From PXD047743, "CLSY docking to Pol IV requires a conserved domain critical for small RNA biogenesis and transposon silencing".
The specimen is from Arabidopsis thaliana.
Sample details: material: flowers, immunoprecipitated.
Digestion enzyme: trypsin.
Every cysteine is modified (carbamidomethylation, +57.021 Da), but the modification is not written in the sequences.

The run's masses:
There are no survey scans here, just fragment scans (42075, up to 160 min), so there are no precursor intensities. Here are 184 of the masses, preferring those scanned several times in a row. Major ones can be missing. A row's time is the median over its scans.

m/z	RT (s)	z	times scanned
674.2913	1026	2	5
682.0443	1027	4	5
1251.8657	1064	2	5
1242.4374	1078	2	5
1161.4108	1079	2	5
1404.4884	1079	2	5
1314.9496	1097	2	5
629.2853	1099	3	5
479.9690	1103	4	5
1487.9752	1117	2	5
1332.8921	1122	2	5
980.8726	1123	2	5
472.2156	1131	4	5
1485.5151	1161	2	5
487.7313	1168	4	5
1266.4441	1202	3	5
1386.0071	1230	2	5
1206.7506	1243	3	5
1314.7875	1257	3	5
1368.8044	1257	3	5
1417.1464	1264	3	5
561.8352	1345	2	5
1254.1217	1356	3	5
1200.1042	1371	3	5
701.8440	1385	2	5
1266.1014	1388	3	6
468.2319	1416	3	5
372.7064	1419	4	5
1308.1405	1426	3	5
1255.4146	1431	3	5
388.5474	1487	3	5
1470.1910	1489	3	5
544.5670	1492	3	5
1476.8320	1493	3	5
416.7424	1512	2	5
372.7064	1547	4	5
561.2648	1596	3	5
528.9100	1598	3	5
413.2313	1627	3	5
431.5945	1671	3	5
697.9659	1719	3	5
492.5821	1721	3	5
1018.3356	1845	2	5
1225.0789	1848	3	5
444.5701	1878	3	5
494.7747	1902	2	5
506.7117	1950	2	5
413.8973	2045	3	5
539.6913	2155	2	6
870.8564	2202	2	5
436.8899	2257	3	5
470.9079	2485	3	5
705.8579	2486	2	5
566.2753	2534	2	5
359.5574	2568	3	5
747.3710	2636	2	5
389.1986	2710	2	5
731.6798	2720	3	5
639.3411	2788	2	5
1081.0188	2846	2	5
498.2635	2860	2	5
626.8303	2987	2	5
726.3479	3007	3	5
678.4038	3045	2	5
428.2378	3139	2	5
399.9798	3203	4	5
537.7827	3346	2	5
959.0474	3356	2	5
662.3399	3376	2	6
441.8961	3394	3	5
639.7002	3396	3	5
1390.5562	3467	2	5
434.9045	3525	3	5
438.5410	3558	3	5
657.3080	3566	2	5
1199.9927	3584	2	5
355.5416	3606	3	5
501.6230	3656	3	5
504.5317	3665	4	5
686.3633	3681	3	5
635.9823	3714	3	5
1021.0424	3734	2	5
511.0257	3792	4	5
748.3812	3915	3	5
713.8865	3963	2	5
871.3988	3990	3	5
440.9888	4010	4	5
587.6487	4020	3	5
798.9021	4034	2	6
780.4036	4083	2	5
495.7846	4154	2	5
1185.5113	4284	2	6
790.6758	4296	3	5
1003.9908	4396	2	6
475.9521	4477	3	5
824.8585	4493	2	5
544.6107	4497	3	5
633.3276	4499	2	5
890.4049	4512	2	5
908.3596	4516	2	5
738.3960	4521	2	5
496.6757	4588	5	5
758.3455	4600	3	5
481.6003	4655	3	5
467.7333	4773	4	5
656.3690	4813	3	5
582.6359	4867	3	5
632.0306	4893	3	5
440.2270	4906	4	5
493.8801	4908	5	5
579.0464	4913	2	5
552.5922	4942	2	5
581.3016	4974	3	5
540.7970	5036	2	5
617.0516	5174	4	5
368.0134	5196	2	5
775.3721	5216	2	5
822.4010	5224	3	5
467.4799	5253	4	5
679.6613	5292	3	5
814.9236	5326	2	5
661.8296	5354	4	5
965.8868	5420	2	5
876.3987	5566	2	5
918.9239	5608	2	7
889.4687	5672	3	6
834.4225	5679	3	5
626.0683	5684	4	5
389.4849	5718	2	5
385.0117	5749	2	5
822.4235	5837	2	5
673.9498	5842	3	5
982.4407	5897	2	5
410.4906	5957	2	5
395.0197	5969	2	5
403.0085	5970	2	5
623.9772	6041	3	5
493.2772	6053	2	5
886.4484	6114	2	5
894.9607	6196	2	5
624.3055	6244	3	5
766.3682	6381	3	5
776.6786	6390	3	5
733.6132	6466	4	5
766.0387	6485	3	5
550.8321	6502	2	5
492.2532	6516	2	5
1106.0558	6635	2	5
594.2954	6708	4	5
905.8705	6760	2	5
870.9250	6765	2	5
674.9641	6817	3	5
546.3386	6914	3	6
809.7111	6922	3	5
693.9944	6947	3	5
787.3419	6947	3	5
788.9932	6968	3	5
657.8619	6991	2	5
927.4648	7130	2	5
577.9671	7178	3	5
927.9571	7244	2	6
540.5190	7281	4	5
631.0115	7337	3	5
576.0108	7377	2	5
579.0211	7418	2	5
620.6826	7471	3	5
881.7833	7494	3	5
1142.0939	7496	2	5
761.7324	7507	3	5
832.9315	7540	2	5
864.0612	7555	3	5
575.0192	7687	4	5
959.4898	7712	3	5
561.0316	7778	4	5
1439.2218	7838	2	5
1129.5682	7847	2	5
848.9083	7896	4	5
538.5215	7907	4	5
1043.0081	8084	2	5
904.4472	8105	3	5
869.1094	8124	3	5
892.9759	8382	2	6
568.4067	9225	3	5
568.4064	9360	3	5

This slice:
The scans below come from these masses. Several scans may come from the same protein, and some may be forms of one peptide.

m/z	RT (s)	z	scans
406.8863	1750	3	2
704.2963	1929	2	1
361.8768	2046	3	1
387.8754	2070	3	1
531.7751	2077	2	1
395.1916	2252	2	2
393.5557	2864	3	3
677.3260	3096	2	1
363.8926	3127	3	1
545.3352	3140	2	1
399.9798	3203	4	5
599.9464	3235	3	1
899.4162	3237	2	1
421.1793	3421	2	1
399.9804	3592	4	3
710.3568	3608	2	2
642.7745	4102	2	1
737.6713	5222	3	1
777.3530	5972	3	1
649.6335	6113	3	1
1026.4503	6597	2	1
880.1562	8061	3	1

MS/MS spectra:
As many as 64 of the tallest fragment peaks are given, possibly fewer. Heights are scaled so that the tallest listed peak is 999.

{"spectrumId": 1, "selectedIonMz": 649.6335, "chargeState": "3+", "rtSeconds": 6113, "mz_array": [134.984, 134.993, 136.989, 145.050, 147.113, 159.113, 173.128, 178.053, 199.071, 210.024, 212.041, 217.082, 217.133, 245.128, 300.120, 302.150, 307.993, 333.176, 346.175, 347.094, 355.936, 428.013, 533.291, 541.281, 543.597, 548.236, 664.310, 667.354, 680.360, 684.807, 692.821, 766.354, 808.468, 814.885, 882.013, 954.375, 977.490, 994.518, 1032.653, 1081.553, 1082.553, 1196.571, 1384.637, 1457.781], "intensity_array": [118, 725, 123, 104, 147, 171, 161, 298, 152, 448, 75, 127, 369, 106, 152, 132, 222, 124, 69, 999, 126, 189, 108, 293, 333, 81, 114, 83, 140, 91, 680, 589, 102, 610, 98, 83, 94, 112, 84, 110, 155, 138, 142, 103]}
Top candidate: ESTPFGMDSGEKFSLGEK via the M+1 peak (prob. 0.99)
Identified fragments: 147.113 = y1 | 333.176 = y3 | 533.291 = y5 | 680.360 = y6 | 994.518 = y9 | 1081.553 = y10 | 541.281 = y10++ | 1196.571 = y11 | 664.310 = y12++ | 1384.637 = y13 | 692.821 = y13++ | 766.354 = y14++ | 814.885 = y15++ | 217.082 = b2 | 977.490 = y9-NH3 | 199.071 = b2-H2O | 300.120 = b3-H2O | 217.133 = int. PF-CO | 245.128 = int. PF | 302.150 = int. PFG | 346.175 = int. TPF | 1082.553 = y10 13C

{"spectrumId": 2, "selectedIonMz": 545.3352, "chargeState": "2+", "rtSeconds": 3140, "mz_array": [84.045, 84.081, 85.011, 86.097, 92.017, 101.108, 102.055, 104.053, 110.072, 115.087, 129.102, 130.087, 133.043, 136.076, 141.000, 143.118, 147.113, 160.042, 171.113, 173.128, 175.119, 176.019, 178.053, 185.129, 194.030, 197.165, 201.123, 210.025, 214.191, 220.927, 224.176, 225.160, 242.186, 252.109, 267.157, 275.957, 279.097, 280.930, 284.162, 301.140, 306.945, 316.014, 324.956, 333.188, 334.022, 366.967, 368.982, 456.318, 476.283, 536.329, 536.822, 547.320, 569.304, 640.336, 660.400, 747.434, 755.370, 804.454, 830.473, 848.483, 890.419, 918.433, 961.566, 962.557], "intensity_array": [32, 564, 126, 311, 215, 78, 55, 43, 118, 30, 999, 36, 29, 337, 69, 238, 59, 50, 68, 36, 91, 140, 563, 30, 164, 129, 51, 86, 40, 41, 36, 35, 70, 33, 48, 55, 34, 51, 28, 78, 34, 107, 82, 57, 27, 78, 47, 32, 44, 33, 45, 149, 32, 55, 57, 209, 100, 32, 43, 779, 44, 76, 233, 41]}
Top candidate: KITSIALSTR (prob. 0.99)
Identified fragments: 175.119 = y1 | 476.283 = y4 | 547.320 = y5 | 660.400 = y6 | 747.434 = y7 | 848.483 = y8 | 961.566 = y9 | 242.186 = b2 | 830.473 = y8-H2O | 224.176 = b2-H2O | 225.160 = b2-NH3 | 101.108 = a1 | 214.191 = a2 | 536.329 = precursor-H2O++ | 536.822 = precursor-NH3++ | 84.081 = imm. K-NH3 | 86.097 = imm. L/I

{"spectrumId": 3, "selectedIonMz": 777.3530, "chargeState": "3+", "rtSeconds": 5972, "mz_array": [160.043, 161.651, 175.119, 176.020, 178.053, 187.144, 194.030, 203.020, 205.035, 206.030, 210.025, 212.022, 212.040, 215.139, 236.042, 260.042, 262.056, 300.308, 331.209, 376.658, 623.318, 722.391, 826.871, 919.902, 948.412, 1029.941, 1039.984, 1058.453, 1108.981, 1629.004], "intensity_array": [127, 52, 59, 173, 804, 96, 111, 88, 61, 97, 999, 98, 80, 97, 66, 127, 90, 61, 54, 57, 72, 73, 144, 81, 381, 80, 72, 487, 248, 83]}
Top candidate: LTGYGGEGGREWDDDVYEGVR (prob. 0.90)
Identified fragments: 175.119 = y1 | 331.209 = y3 | 623.318 = y5 | 722.391 = y6 | 826.871 = y14++ | 919.902 = y16++ | 948.412 = y17++ | 1029.941 = y18++ | 1058.453 = y19++ | 1108.981 = y20++ | 215.139 = b2 | 187.144 = a2

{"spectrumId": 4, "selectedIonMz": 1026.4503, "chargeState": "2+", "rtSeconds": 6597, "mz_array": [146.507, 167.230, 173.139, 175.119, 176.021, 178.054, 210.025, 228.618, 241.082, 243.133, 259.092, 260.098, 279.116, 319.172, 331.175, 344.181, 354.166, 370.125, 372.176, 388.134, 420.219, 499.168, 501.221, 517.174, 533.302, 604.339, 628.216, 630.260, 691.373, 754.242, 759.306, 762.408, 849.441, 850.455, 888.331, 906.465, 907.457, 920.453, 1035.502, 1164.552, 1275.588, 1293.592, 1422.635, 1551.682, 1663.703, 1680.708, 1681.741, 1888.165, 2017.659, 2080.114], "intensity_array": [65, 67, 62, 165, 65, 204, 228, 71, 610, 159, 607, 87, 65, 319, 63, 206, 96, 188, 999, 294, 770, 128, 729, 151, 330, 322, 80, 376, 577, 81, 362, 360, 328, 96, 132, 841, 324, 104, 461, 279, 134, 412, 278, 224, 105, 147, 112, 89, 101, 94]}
Top candidate: (+42.01)-SEIEEEEEEGSASAITGSR (prob. 0.99)
Identified fragments: 175.119 = y1 | 319.172 = y3 | 420.219 = y4 | 533.302 = y5 | 604.339 = y6 | 691.373 = y7 | 762.408 = y8 | 849.441 = y9 | 906.465 = y10 | 1035.502 = y11 | 1164.552 = y12 | 1293.592 = y13 | 1422.635 = y14 | 1551.682 = y15 | 1680.708 = y16 | 259.092 = b2 | 372.176 = b3 | 501.221 = b4 | 630.260 = b5 | 759.306 = b6 | 888.331 = b7 | 1275.588 = y13-H2O | 1663.703 = y16-NH3 | 241.082 = b2-H2O | 354.166 = b3-H2O | 344.181 = a3 | 243.133 = int. EI | 370.125 = int. EEE-H2O | 388.134 = int. EEE | 517.174 = int. EEEE

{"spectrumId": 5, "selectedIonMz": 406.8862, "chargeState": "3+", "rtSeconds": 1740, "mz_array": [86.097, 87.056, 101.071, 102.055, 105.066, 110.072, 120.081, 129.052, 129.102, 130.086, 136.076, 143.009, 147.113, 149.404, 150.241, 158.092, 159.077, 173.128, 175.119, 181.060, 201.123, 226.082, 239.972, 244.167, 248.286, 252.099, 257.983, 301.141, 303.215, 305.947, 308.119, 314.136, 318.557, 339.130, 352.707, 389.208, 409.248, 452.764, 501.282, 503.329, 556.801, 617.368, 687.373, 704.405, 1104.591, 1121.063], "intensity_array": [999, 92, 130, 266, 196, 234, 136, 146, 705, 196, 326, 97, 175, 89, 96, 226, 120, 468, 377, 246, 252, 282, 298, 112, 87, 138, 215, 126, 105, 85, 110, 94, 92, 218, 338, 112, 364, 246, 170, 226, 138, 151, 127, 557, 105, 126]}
Top candidate: ENASLSNTVKR (prob. 0.99)
Identified fragments: 175.119 = y1 | 303.215 = y2 | 503.329 = y4 | 617.368 = y5 | 704.405 = y6 | 352.707 = y6++ | 409.248 = y7++ | 452.764 = y8++ | 158.092 = y1-NH3 | 687.373 = y6-NH3 | 226.082 = b2-H2O | 102.055 = a1 | 159.077 = int. AS | 173.128 = int. SL-CO | 201.123 = int. SL | 86.097 = imm. L/I | 87.056 = imm. N

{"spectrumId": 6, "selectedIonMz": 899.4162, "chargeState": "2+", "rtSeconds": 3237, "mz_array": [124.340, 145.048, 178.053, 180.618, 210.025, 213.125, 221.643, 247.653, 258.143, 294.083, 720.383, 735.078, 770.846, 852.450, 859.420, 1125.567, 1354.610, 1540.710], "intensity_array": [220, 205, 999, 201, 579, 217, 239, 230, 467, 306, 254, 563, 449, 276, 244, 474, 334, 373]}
Top candidate: SAVADNDSGESKFSEVR (prob. 0.90)
Identified fragments: 852.450 = y7 | 1125.567 = y10 | 1354.610 = y12 | 1540.710 = y14 | 770.846 = y14++ | 258.143 = b3

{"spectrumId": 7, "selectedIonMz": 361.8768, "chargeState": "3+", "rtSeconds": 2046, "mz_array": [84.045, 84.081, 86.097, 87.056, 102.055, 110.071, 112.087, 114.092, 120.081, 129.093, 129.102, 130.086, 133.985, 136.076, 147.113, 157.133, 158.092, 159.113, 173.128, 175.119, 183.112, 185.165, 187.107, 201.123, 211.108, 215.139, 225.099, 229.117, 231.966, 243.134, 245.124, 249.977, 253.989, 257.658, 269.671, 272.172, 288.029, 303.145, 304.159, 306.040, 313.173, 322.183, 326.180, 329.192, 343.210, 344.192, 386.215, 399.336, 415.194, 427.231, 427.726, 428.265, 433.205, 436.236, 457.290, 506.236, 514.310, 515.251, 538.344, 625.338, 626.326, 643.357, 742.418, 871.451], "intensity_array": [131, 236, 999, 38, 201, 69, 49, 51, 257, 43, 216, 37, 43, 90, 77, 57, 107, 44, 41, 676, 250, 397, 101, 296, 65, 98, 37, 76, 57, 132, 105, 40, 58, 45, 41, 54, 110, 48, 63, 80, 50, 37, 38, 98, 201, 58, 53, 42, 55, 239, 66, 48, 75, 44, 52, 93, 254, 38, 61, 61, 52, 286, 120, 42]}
Top candidate: VIEVEGPRGK (prob. 0.99)
Identified fragments: 147.113 = y1 | 457.290 = y4 | 514.310 = y5 | 257.658 = y5++ | 643.357 = y6 | 322.183 = y6++ | 742.418 = y7 | 871.451 = y8 | 436.236 = y8++ | 129.102 = y1-H2O | 130.086 = y1-NH3 | 187.107 = y2-NH3 | 343.210 = y3-NH3 | 625.338 = y6-H2O | 626.326 = y6-NH3 | 313.173 = y6-H2O++ | 427.231 = y8-H2O++ | 427.726 = y8-NH3++ | 185.165 = a2 | 201.123 = int. EV-CO | 211.108 = int. EV-H2O | 215.139 = int. IE-CO | 229.117 = int. EV | 243.134 = int. IE | 84.045 = imm. E-H2O | 84.081 = imm. K-NH3 | 86.097 = imm. L/I | 102.055 = imm. E | 112.087 = imm. R-NH3

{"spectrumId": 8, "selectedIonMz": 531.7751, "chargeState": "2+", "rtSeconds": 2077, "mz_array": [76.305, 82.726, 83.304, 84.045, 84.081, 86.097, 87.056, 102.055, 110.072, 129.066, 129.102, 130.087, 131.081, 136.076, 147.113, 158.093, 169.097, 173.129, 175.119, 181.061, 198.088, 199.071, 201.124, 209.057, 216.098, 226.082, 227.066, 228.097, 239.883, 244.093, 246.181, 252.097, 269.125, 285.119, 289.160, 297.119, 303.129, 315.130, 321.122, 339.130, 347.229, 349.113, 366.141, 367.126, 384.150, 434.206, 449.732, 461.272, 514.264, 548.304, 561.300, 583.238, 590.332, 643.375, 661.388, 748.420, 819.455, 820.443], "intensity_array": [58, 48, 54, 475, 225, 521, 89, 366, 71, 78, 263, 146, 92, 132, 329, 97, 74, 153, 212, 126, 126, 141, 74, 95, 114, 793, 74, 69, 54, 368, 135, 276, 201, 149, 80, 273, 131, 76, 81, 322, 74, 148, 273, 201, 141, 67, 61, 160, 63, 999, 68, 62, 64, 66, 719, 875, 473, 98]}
Against scan 5, the neutral mass is about 156.10 Da lighter. Moved by the same mass: scan 5's y2 to 147.113 (y1 here), y4 to 347.229 (y3 here), y5 to 461.272 (y4 here), y6 to 548.304 (y5 here).
Top candidate: ENASLSNTVK (prob. 0.99)
Identified fragments: 147.113 = y1 | 246.181 = y2 | 347.229 = y3 | 461.272 = y4 | 548.304 = y5 | 661.388 = y6 | 748.420 = y7 | 819.455 = y8 | 244.093 = b2 | 315.130 = b3 | 129.102 = y1-H2O | 130.087 = y1-NH3 | 643.375 = y6-H2O | 226.082 = b2-H2O | 227.066 = b2-NH3 | 297.119 = b3-H2O | 384.150 = b4-H2O | 102.055 = a1 | 216.098 = a2 | 173.129 = int. SL-CO | 201.124 = int. SL | 285.119 = int. SNT-H2O | 303.129 = int. SNT | 84.045 = imm. E-H2O | 84.081 = imm. K-NH3 | 86.097 = imm. L/I | 87.056 = imm. N

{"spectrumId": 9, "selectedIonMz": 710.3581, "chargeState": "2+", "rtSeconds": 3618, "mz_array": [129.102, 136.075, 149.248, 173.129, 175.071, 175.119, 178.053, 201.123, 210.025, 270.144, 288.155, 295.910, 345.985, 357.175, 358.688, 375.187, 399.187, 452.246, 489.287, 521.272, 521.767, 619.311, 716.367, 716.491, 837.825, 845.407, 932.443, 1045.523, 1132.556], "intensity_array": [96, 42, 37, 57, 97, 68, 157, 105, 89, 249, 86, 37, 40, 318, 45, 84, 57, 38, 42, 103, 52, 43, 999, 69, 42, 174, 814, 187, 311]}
Top candidate: SSISISEPGSQTAR (prob. 0.99)
Identified fragments: 175.119 = y1 | 619.311 = y6 | 716.367 = y7 | 358.688 = y7++ | 845.407 = y8 | 932.443 = y9 | 1045.523 = y10 | 1132.556 = y11 | 175.071 = b2 | 288.155 = b3 | 375.187 = b4 | 270.144 = b3-H2O | 357.175 = b4-H2O | 173.129 = int. SI-CO | 201.123 = int. SI

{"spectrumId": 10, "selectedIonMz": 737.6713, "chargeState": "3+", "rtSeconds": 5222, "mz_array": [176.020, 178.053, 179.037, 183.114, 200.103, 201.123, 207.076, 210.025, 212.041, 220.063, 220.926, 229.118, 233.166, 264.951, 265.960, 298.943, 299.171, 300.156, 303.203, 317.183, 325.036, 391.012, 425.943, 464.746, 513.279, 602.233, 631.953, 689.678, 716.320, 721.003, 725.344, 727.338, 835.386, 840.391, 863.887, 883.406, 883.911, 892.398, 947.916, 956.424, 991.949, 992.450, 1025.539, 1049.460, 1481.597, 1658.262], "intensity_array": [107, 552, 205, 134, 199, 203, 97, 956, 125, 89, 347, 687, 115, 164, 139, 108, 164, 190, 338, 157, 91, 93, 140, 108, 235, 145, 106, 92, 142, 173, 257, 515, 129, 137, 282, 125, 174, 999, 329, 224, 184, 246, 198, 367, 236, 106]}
Top candidate: LDAQGGTDGRVWDDGSYDGVK (prob. 0.90)
Identified fragments: 303.203 = y3 | 725.344 = y7 | 727.338 = y13++ | 863.887 = y16++ | 892.398 = y17++ | 956.424 = y18++ | 991.949 = y19++ | 1049.460 = y20++ | 229.118 = b2 | 300.156 = b3 | 947.916 = y18-NH3++ | 201.123 = a2 | 200.103 = int. AQ | 992.450 = y19++ 13C

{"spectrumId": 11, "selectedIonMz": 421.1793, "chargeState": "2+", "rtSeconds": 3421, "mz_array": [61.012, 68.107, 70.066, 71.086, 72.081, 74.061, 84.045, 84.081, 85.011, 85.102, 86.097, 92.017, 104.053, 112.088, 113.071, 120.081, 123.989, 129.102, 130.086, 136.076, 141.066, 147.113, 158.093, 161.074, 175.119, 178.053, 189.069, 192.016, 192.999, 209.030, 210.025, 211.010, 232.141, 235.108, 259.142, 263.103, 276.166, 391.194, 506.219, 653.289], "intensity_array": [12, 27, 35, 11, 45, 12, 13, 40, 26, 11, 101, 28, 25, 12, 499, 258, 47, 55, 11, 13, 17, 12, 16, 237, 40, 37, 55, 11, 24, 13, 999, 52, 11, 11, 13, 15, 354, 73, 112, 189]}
Top candidate: GMFDDTR (prob. 0.99)
Identified fragments: 175.119 = y1 | 276.166 = y2 | 391.194 = y3 | 506.219 = y4 | 653.289 = y5 | 189.069 = b2 | 158.093 = y1-NH3 | 259.142 = y2-NH3 | 161.074 = a2 | 74.061 = imm. T | 104.053 = imm. M | 112.088 = imm. R-NH3 | 120.081 = imm. F

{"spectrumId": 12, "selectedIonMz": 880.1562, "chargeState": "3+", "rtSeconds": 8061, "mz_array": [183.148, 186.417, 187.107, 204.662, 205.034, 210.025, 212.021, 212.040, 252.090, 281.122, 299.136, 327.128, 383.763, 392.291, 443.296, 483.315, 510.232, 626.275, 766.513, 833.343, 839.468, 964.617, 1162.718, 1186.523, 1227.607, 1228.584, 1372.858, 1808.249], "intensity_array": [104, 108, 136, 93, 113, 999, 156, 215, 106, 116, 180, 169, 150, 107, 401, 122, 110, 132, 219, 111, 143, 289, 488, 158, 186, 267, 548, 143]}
Top candidate: EGSAIDALGAYFAPIPTPTPIIPAKK (prob. 0.60) or none of these (prob. 0.40)
Identified fragments: 443.296 = y4 | 766.513 = y7 | 383.763 = y7++ | 964.617 = y9 | 1162.718 = y11 | 1372.858 = y13 | 327.128 = b4-H2O | 626.275 = b7-H2O

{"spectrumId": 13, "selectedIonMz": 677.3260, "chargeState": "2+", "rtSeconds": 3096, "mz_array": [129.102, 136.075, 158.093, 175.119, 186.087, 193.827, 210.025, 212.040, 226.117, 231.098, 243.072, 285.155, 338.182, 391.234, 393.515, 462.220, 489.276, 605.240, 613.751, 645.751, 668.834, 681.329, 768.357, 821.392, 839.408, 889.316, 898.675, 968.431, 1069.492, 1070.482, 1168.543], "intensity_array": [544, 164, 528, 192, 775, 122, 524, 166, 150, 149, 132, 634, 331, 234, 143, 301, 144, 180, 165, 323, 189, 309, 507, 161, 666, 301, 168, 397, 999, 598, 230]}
Top candidate: NAVTEASGTGGYAR (prob. 0.99)
Identified fragments: 175.119 = y1 | 681.329 = y7 | 768.357 = y8 | 839.408 = y9 | 968.431 = y10 | 1069.492 = y11 | 1168.543 = y12 | 186.087 = b2 | 285.155 = b3 | 821.392 = y9-H2O | 158.093 = a2 | 231.098 = int. TE | 136.075 = imm. Y

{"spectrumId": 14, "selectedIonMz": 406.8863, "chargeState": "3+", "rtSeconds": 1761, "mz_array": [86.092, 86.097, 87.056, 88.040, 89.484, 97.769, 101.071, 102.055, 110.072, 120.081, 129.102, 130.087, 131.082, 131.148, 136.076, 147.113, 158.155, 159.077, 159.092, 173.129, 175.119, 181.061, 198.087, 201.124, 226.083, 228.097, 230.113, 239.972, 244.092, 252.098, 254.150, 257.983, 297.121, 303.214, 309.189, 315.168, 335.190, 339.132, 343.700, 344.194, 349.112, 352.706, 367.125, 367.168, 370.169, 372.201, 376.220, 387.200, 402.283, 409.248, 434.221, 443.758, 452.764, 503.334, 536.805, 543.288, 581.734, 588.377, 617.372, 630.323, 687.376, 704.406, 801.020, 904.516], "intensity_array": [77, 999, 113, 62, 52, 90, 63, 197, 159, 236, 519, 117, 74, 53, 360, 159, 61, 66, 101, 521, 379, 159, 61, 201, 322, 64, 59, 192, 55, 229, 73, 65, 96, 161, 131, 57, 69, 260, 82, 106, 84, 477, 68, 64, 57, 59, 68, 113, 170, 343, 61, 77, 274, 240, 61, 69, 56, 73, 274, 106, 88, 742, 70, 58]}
The same precursor as scan 5 and at about the same time. Recurring here: that scan's y1, y2, y4, y5, y6, y6++, y7++ and y8++.
Top candidate: ENASLSNTVKR (prob. 0.99)
Identified fragments: 175.119 = y1 | 303.214 = y2 | 402.283 = y3 | 503.334 = y4 | 617.372 = y5 | 309.189 = y5++ | 704.406 = y6 | 352.706 = y6++ | 409.248 = y7++ | 904.516 = y8 | 452.764 = y8++ | 244.092 = b2 | 687.376 = y6-NH3 | 343.700 = y6-H2O++ | 344.194 = y6-NH3++ | 443.758 = y8-H2O++ | 226.083 = b2-H2O | 297.121 = b3-H2O | 102.055 = a1 | 131.082 = int. AS-CO | 159.077 = int. AS | 173.129 = int. SL-CO | 201.124 = int. SL | 315.168 = int. LSN | 86.097 = imm. L/I | 87.056 = imm. N

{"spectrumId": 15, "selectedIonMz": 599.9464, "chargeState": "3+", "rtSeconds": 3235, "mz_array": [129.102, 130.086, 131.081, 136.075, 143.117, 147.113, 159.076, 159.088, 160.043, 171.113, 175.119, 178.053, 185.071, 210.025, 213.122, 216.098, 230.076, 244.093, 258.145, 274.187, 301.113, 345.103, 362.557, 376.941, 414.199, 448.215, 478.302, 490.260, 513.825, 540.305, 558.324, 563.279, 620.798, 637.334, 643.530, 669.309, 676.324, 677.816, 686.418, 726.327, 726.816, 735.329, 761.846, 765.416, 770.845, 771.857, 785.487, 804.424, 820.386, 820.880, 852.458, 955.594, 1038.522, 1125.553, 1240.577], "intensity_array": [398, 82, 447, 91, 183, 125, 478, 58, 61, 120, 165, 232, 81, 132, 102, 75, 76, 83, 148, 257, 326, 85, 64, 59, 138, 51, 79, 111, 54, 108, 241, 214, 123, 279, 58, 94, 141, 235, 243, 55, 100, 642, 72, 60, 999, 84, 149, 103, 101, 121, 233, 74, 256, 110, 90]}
The same neutral mass as scan 6, at another charge and at about the same time. Shared peaks include that scan's b3, y7, y10 and y14++.
Top candidate: SAVADNDSGESKFSEVR (prob. 0.99)
Identified fragments: 175.119 = y1 | 274.187 = y2 | 490.260 = y4 | 637.334 = y5 | 765.416 = y6 | 852.458 = y7 | 1038.522 = y9 | 1125.553 = y10 | 563.279 = y10++ | 1240.577 = y11 | 620.798 = y11++ | 677.816 = y12++ | 735.329 = y13++ | 770.845 = y14++ | 820.386 = y15++ | 159.076 = b2 | 258.145 = b3 | 669.309 = y12-NH3++ | 726.327 = y13-H2O++ | 726.816 = y13-NH3++ | 761.846 = y14-H2O++ | 131.081 = a2 | 143.117 = int. AV-CO | 171.113 = int. AV | 230.076 = int. DN | 301.113 = int. ADN | 345.103 = int. DND | 820.880 = y15++ 13C

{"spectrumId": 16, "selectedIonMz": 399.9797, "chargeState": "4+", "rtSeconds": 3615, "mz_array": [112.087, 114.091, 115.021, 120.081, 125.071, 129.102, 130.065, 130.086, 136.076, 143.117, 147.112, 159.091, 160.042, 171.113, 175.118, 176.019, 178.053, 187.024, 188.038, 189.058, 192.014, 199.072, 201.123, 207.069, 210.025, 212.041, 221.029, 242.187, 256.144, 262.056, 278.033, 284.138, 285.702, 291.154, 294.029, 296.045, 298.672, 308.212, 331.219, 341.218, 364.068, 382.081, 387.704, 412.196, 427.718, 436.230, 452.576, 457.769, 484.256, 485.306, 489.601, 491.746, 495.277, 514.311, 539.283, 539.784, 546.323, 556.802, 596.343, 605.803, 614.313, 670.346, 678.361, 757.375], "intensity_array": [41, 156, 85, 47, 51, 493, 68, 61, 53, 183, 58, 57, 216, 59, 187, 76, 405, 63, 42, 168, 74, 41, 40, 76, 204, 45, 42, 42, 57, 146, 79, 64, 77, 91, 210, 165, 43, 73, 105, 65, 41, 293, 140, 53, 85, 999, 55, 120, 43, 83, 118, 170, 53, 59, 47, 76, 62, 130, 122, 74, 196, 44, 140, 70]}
Top candidate: LKDKLDGKPDDKPK (prob. 0.90)
Identified fragments: 147.112 = y1 | 556.802 = y10++ | 678.361 = y12++ | 452.576 = y12+++ | 495.277 = y13+++ | 242.187 = b2 | 485.306 = b4 | 129.102 = y1-H2O | 130.086 = y1-NH3 | 491.746 = y9-NH3++

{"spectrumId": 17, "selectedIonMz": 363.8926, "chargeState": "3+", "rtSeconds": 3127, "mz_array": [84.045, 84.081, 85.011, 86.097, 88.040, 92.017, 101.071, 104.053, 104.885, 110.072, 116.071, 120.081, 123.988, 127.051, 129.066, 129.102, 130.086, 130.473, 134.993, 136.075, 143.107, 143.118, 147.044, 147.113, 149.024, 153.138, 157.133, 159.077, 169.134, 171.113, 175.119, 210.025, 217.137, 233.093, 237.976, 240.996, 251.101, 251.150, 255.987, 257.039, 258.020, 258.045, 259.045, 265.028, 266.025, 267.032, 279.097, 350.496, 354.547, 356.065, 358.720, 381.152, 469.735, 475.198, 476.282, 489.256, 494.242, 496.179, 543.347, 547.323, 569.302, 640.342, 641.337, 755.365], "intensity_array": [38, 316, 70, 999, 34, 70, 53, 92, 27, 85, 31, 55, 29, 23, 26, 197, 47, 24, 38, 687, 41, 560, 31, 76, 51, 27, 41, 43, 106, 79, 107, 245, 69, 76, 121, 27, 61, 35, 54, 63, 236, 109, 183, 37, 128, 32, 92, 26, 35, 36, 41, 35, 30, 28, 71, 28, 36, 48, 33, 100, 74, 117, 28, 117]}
Same neutral mass as scan 2, in a different charge state and at about the same time. Shared peaks include scan 2's y1, y4 and y5.
Top candidate: KITSIALSTR (prob. 0.85) or none of these (prob. 0.15)
Identified fragments: 175.119 = y1 | 476.282 = y4 | 547.323 = y5 | 543.347 = b5 | 84.081 = imm. K-NH3 | 86.097 = imm. L/I

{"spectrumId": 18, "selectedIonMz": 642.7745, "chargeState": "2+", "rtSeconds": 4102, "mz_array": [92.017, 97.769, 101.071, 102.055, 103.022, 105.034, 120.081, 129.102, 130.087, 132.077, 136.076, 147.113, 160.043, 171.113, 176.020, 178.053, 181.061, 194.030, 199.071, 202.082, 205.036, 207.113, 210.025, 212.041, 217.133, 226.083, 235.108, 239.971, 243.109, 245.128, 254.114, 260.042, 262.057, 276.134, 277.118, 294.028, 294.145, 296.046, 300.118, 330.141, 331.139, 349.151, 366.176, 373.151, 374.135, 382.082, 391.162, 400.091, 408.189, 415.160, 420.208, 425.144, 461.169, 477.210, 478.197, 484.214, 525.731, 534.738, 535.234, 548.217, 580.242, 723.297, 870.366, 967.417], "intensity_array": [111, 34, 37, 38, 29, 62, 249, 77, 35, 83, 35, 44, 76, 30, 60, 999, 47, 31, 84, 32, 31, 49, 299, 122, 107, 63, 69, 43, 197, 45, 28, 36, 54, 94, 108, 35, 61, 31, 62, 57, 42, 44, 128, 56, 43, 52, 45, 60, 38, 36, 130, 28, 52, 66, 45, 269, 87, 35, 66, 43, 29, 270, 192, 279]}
Top candidate: ESTPFGMDSGEK (prob. 0.99)
Identified fragments: 147.113 = y1 | 420.208 = y4 | 535.234 = y5 | 723.297 = y7 | 870.366 = y8 | 967.417 = y9 | 484.214 = y9++ | 534.738 = y10++ | 129.102 = y1-H2O | 130.087 = y1-NH3 | 525.731 = y10-H2O++ | 199.071 = b2-H2O | 300.118 = b3-H2O | 102.055 = a1 | 548.217 = int. PFGMD | 120.081 = imm. F

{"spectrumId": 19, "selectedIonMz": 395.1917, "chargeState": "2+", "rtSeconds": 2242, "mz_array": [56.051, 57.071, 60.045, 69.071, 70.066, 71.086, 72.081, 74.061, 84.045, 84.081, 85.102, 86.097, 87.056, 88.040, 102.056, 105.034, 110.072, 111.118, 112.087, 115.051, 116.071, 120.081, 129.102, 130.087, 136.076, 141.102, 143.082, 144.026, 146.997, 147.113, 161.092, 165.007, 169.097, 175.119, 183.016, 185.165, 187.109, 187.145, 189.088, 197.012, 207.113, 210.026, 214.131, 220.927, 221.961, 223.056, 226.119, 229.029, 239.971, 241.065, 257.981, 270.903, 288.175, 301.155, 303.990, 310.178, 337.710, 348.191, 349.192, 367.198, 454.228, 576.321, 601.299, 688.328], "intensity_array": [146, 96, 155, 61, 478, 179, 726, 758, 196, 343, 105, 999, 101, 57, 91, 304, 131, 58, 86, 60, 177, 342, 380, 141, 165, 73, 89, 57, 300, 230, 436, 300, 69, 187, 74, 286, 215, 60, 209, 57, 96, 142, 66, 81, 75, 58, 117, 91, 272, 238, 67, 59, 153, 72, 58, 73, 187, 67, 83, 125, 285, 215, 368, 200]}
Top candidate: TSFSGYK (prob. 0.99)
Identified fragments: 147.113 = y1 | 310.178 = y2 | 367.198 = y3 | 454.228 = y4 | 601.299 = y5 | 301.155 = y5++ | 688.328 = y6 | 189.088 = b2 | 129.102 = y1-H2O | 130.087 = y1-NH3 | 74.061 = a1 | 161.092 = a2 | 60.045 = imm. S | 84.081 = imm. K-NH3 | 120.081 = imm. F | 136.076 = imm. Y

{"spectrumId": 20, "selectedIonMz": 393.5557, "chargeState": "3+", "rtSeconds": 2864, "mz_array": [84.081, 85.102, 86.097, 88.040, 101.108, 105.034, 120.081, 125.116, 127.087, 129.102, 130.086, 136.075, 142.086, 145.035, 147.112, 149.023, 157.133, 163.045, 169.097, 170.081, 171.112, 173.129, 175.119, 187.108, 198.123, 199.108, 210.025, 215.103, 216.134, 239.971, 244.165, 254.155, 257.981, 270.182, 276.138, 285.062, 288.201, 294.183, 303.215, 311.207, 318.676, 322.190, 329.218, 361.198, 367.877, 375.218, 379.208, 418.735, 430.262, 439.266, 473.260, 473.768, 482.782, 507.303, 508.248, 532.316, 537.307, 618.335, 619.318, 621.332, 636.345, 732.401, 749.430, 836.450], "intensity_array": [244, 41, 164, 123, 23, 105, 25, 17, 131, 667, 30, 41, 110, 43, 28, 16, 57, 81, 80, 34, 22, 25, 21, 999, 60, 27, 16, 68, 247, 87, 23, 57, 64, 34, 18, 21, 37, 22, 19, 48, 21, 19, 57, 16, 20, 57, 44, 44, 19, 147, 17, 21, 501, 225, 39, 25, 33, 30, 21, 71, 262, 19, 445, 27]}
Top candidate: DVSKLEGFRK (prob. 0.99)
Identified fragments: 147.112 = y1 | 303.215 = y2 | 507.303 = y4 | 254.155 = y4++ | 636.345 = y5 | 318.676 = y5++ | 749.430 = y6 | 375.218 = y6++ | 439.266 = y7++ | 482.782 = y8++ | 322.190 = y8+++ | 532.316 = y9++ | 215.103 = b2 | 129.102 = y1-H2O | 130.086 = y1-NH3 | 618.335 = y5-H2O | 619.318 = y5-NH3 | 732.401 = y6-NH3 | 430.262 = y7-H2O++ | 88.040 = a1 | 187.108 = a2 | 198.123 = int. SK-H2O | 216.134 = int. SK | 311.207 = int. SKL-H2O | 329.218 = int. SKL | 361.198 = int. GFR | 84.081 = imm. K-NH3 | 86.097 = imm. L/I | 101.108 = imm. K | 120.081 = imm. F

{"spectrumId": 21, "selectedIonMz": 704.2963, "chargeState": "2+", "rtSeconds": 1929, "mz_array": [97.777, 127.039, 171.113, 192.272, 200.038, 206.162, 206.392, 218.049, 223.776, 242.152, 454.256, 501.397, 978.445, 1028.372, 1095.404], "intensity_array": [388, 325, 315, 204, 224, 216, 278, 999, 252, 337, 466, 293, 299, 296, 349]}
Top candidate: LGAASDSDDNEDKA (prob. 0.60) or none of these (prob. 0.40)
Identified fragments: 1095.404 = y10 | 171.113 = b2 | 242.152 = b3

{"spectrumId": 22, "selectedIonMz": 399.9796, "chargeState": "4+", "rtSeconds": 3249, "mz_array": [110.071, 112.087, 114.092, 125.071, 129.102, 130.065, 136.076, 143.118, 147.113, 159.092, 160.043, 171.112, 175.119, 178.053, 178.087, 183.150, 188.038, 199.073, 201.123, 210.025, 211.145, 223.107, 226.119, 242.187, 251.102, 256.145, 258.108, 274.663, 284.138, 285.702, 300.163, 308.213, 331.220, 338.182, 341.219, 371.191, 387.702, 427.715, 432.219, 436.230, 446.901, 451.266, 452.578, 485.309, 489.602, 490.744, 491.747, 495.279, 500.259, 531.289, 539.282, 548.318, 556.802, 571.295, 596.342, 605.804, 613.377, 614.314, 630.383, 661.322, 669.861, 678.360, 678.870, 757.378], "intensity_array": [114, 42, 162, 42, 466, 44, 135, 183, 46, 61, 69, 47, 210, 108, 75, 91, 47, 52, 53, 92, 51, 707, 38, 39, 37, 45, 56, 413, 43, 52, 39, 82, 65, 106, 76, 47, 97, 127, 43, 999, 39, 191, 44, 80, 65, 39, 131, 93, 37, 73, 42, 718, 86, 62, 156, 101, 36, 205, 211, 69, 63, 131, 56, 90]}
Same precursor as scan 16, but 6 min earlier. Shared peaks include scan 16's b2, b4, y1, y10++, y12++, y12+++ and y13+++.
Top candidate: LKDKLDGKPDDKPK (prob. 0.90)
Identified fragments: 147.113 = y1 | 500.259 = y9++ | 556.802 = y10++ | 678.360 = y12++ | 452.578 = y12+++ | 495.279 = y13+++ | 242.187 = b2 | 485.309 = b4 | 129.102 = y1-H2O | 491.747 = y9-NH3++

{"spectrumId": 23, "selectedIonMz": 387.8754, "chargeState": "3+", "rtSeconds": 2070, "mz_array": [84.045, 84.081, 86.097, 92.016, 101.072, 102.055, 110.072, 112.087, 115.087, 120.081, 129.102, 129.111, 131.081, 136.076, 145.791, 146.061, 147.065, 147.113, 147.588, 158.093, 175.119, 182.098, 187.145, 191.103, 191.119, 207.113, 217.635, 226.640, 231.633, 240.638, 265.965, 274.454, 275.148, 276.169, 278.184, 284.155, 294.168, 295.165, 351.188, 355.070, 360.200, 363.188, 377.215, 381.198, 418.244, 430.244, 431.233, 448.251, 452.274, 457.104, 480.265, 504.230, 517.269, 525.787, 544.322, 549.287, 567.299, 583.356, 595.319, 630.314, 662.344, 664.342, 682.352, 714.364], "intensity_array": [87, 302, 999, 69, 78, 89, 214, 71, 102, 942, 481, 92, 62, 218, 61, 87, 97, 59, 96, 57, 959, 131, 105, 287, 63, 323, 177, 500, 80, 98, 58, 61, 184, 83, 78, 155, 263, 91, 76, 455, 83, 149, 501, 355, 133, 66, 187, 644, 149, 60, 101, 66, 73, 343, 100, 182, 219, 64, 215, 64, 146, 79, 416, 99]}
Top candidate: RHSVSFATTR (prob. 0.99)
Identified fragments: 175.119 = y1 | 276.169 = y2 | 377.215 = y3 | 448.251 = y4 | 595.319 = y5 | 682.352 = y6 | 294.168 = b2 | 147.588 = b2++ | 381.198 = b3 | 191.103 = b3++ | 480.265 = b4 | 240.638 = b4++ | 567.299 = b5 | 284.155 = b5++ | 714.364 = b6 | 158.093 = y1-NH3 | 430.244 = y4-H2O | 664.342 = y6-H2O | 363.188 = b3-H2O | 182.098 = b3-H2O++ | 231.633 = b4-H2O++ | 549.287 = b5-H2O | 275.148 = b5-H2O++ | 129.111 = a1 | 452.274 = a4 | 110.072 = imm. H | 112.087 = imm. R-NH3 | 120.081 = imm. F

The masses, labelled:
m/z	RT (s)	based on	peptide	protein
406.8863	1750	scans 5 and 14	ENASLSNTVKR	At4g15545
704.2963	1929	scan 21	LGAASDSDDNEDKA (uncertain)	URGT6, if the peptide is right
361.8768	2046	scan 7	VIEVEGPRGK	RPL9B (or a close relative)
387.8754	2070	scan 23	RHSVSFATTR	At4g15545
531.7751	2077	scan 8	ENASLSNTVK	At4g15545
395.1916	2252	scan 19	TSFSGYK	JAL23
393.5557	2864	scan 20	DVSKLEGFRK	At4g15545
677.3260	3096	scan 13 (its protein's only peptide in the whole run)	NAVTEASGTGGYAR	CRK2 (rests on one peptide)
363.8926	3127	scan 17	KITSIALSTR	At4g15545
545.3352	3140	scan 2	KITSIALSTR	At4g15545
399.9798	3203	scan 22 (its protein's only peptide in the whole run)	LKDKLDGKPDDKPK	JMJ25 (rests on one peptide)
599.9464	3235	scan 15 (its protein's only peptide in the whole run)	SAVADNDSGESKFSEVR	P4H4 (rests on one peptide)
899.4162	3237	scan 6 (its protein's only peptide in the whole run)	SAVADNDSGESKFSEVR	P4H4 (rests on one peptide)
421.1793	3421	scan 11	GMFDDTR	At4g15545
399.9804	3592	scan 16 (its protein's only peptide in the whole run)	LKDKLDGKPDDKPK	JMJ25 (rests on one peptide)
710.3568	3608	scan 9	SSISISEPGSQTAR	At4g15545
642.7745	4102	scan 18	ESTPFGMDSGEK	JAL23
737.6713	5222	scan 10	LDAQGGTDGRVWDDGSYDGVK	JAL23
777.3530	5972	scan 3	LTGYGGEGGREWDDDVYEGVR	JAL23
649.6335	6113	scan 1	ESTPFGMDSGEKFSLGEK via the M+1 peak	JAL23
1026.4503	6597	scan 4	(+42.01)-SEIEEEEEEGSASAITGSR	At4g15545
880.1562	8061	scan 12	EGSAIDALGAYFAPIPTPTPIIPAKK (uncertain)	JAL23, if the peptide is right

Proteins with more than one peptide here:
- Scans 1, 3, 10, 18 and 19: 5 peptides of Jacalin-related lectin 23 (JAL23, O80948). These scans cover residues 8-28, 165-185, 262-268 and 413-430 of its 459 residues. Scan 12 may belong here too.
- Scans 2, 4, 5, 8, 9, 11, 14, 17, 20 and 23: 8 peptides of Uncharacterized protein At4g15545 (At4g15545, Q93W28). These scans cover residues 2-20, 45-54, 110-120, 124-133 and 238-268 of its 337 residues.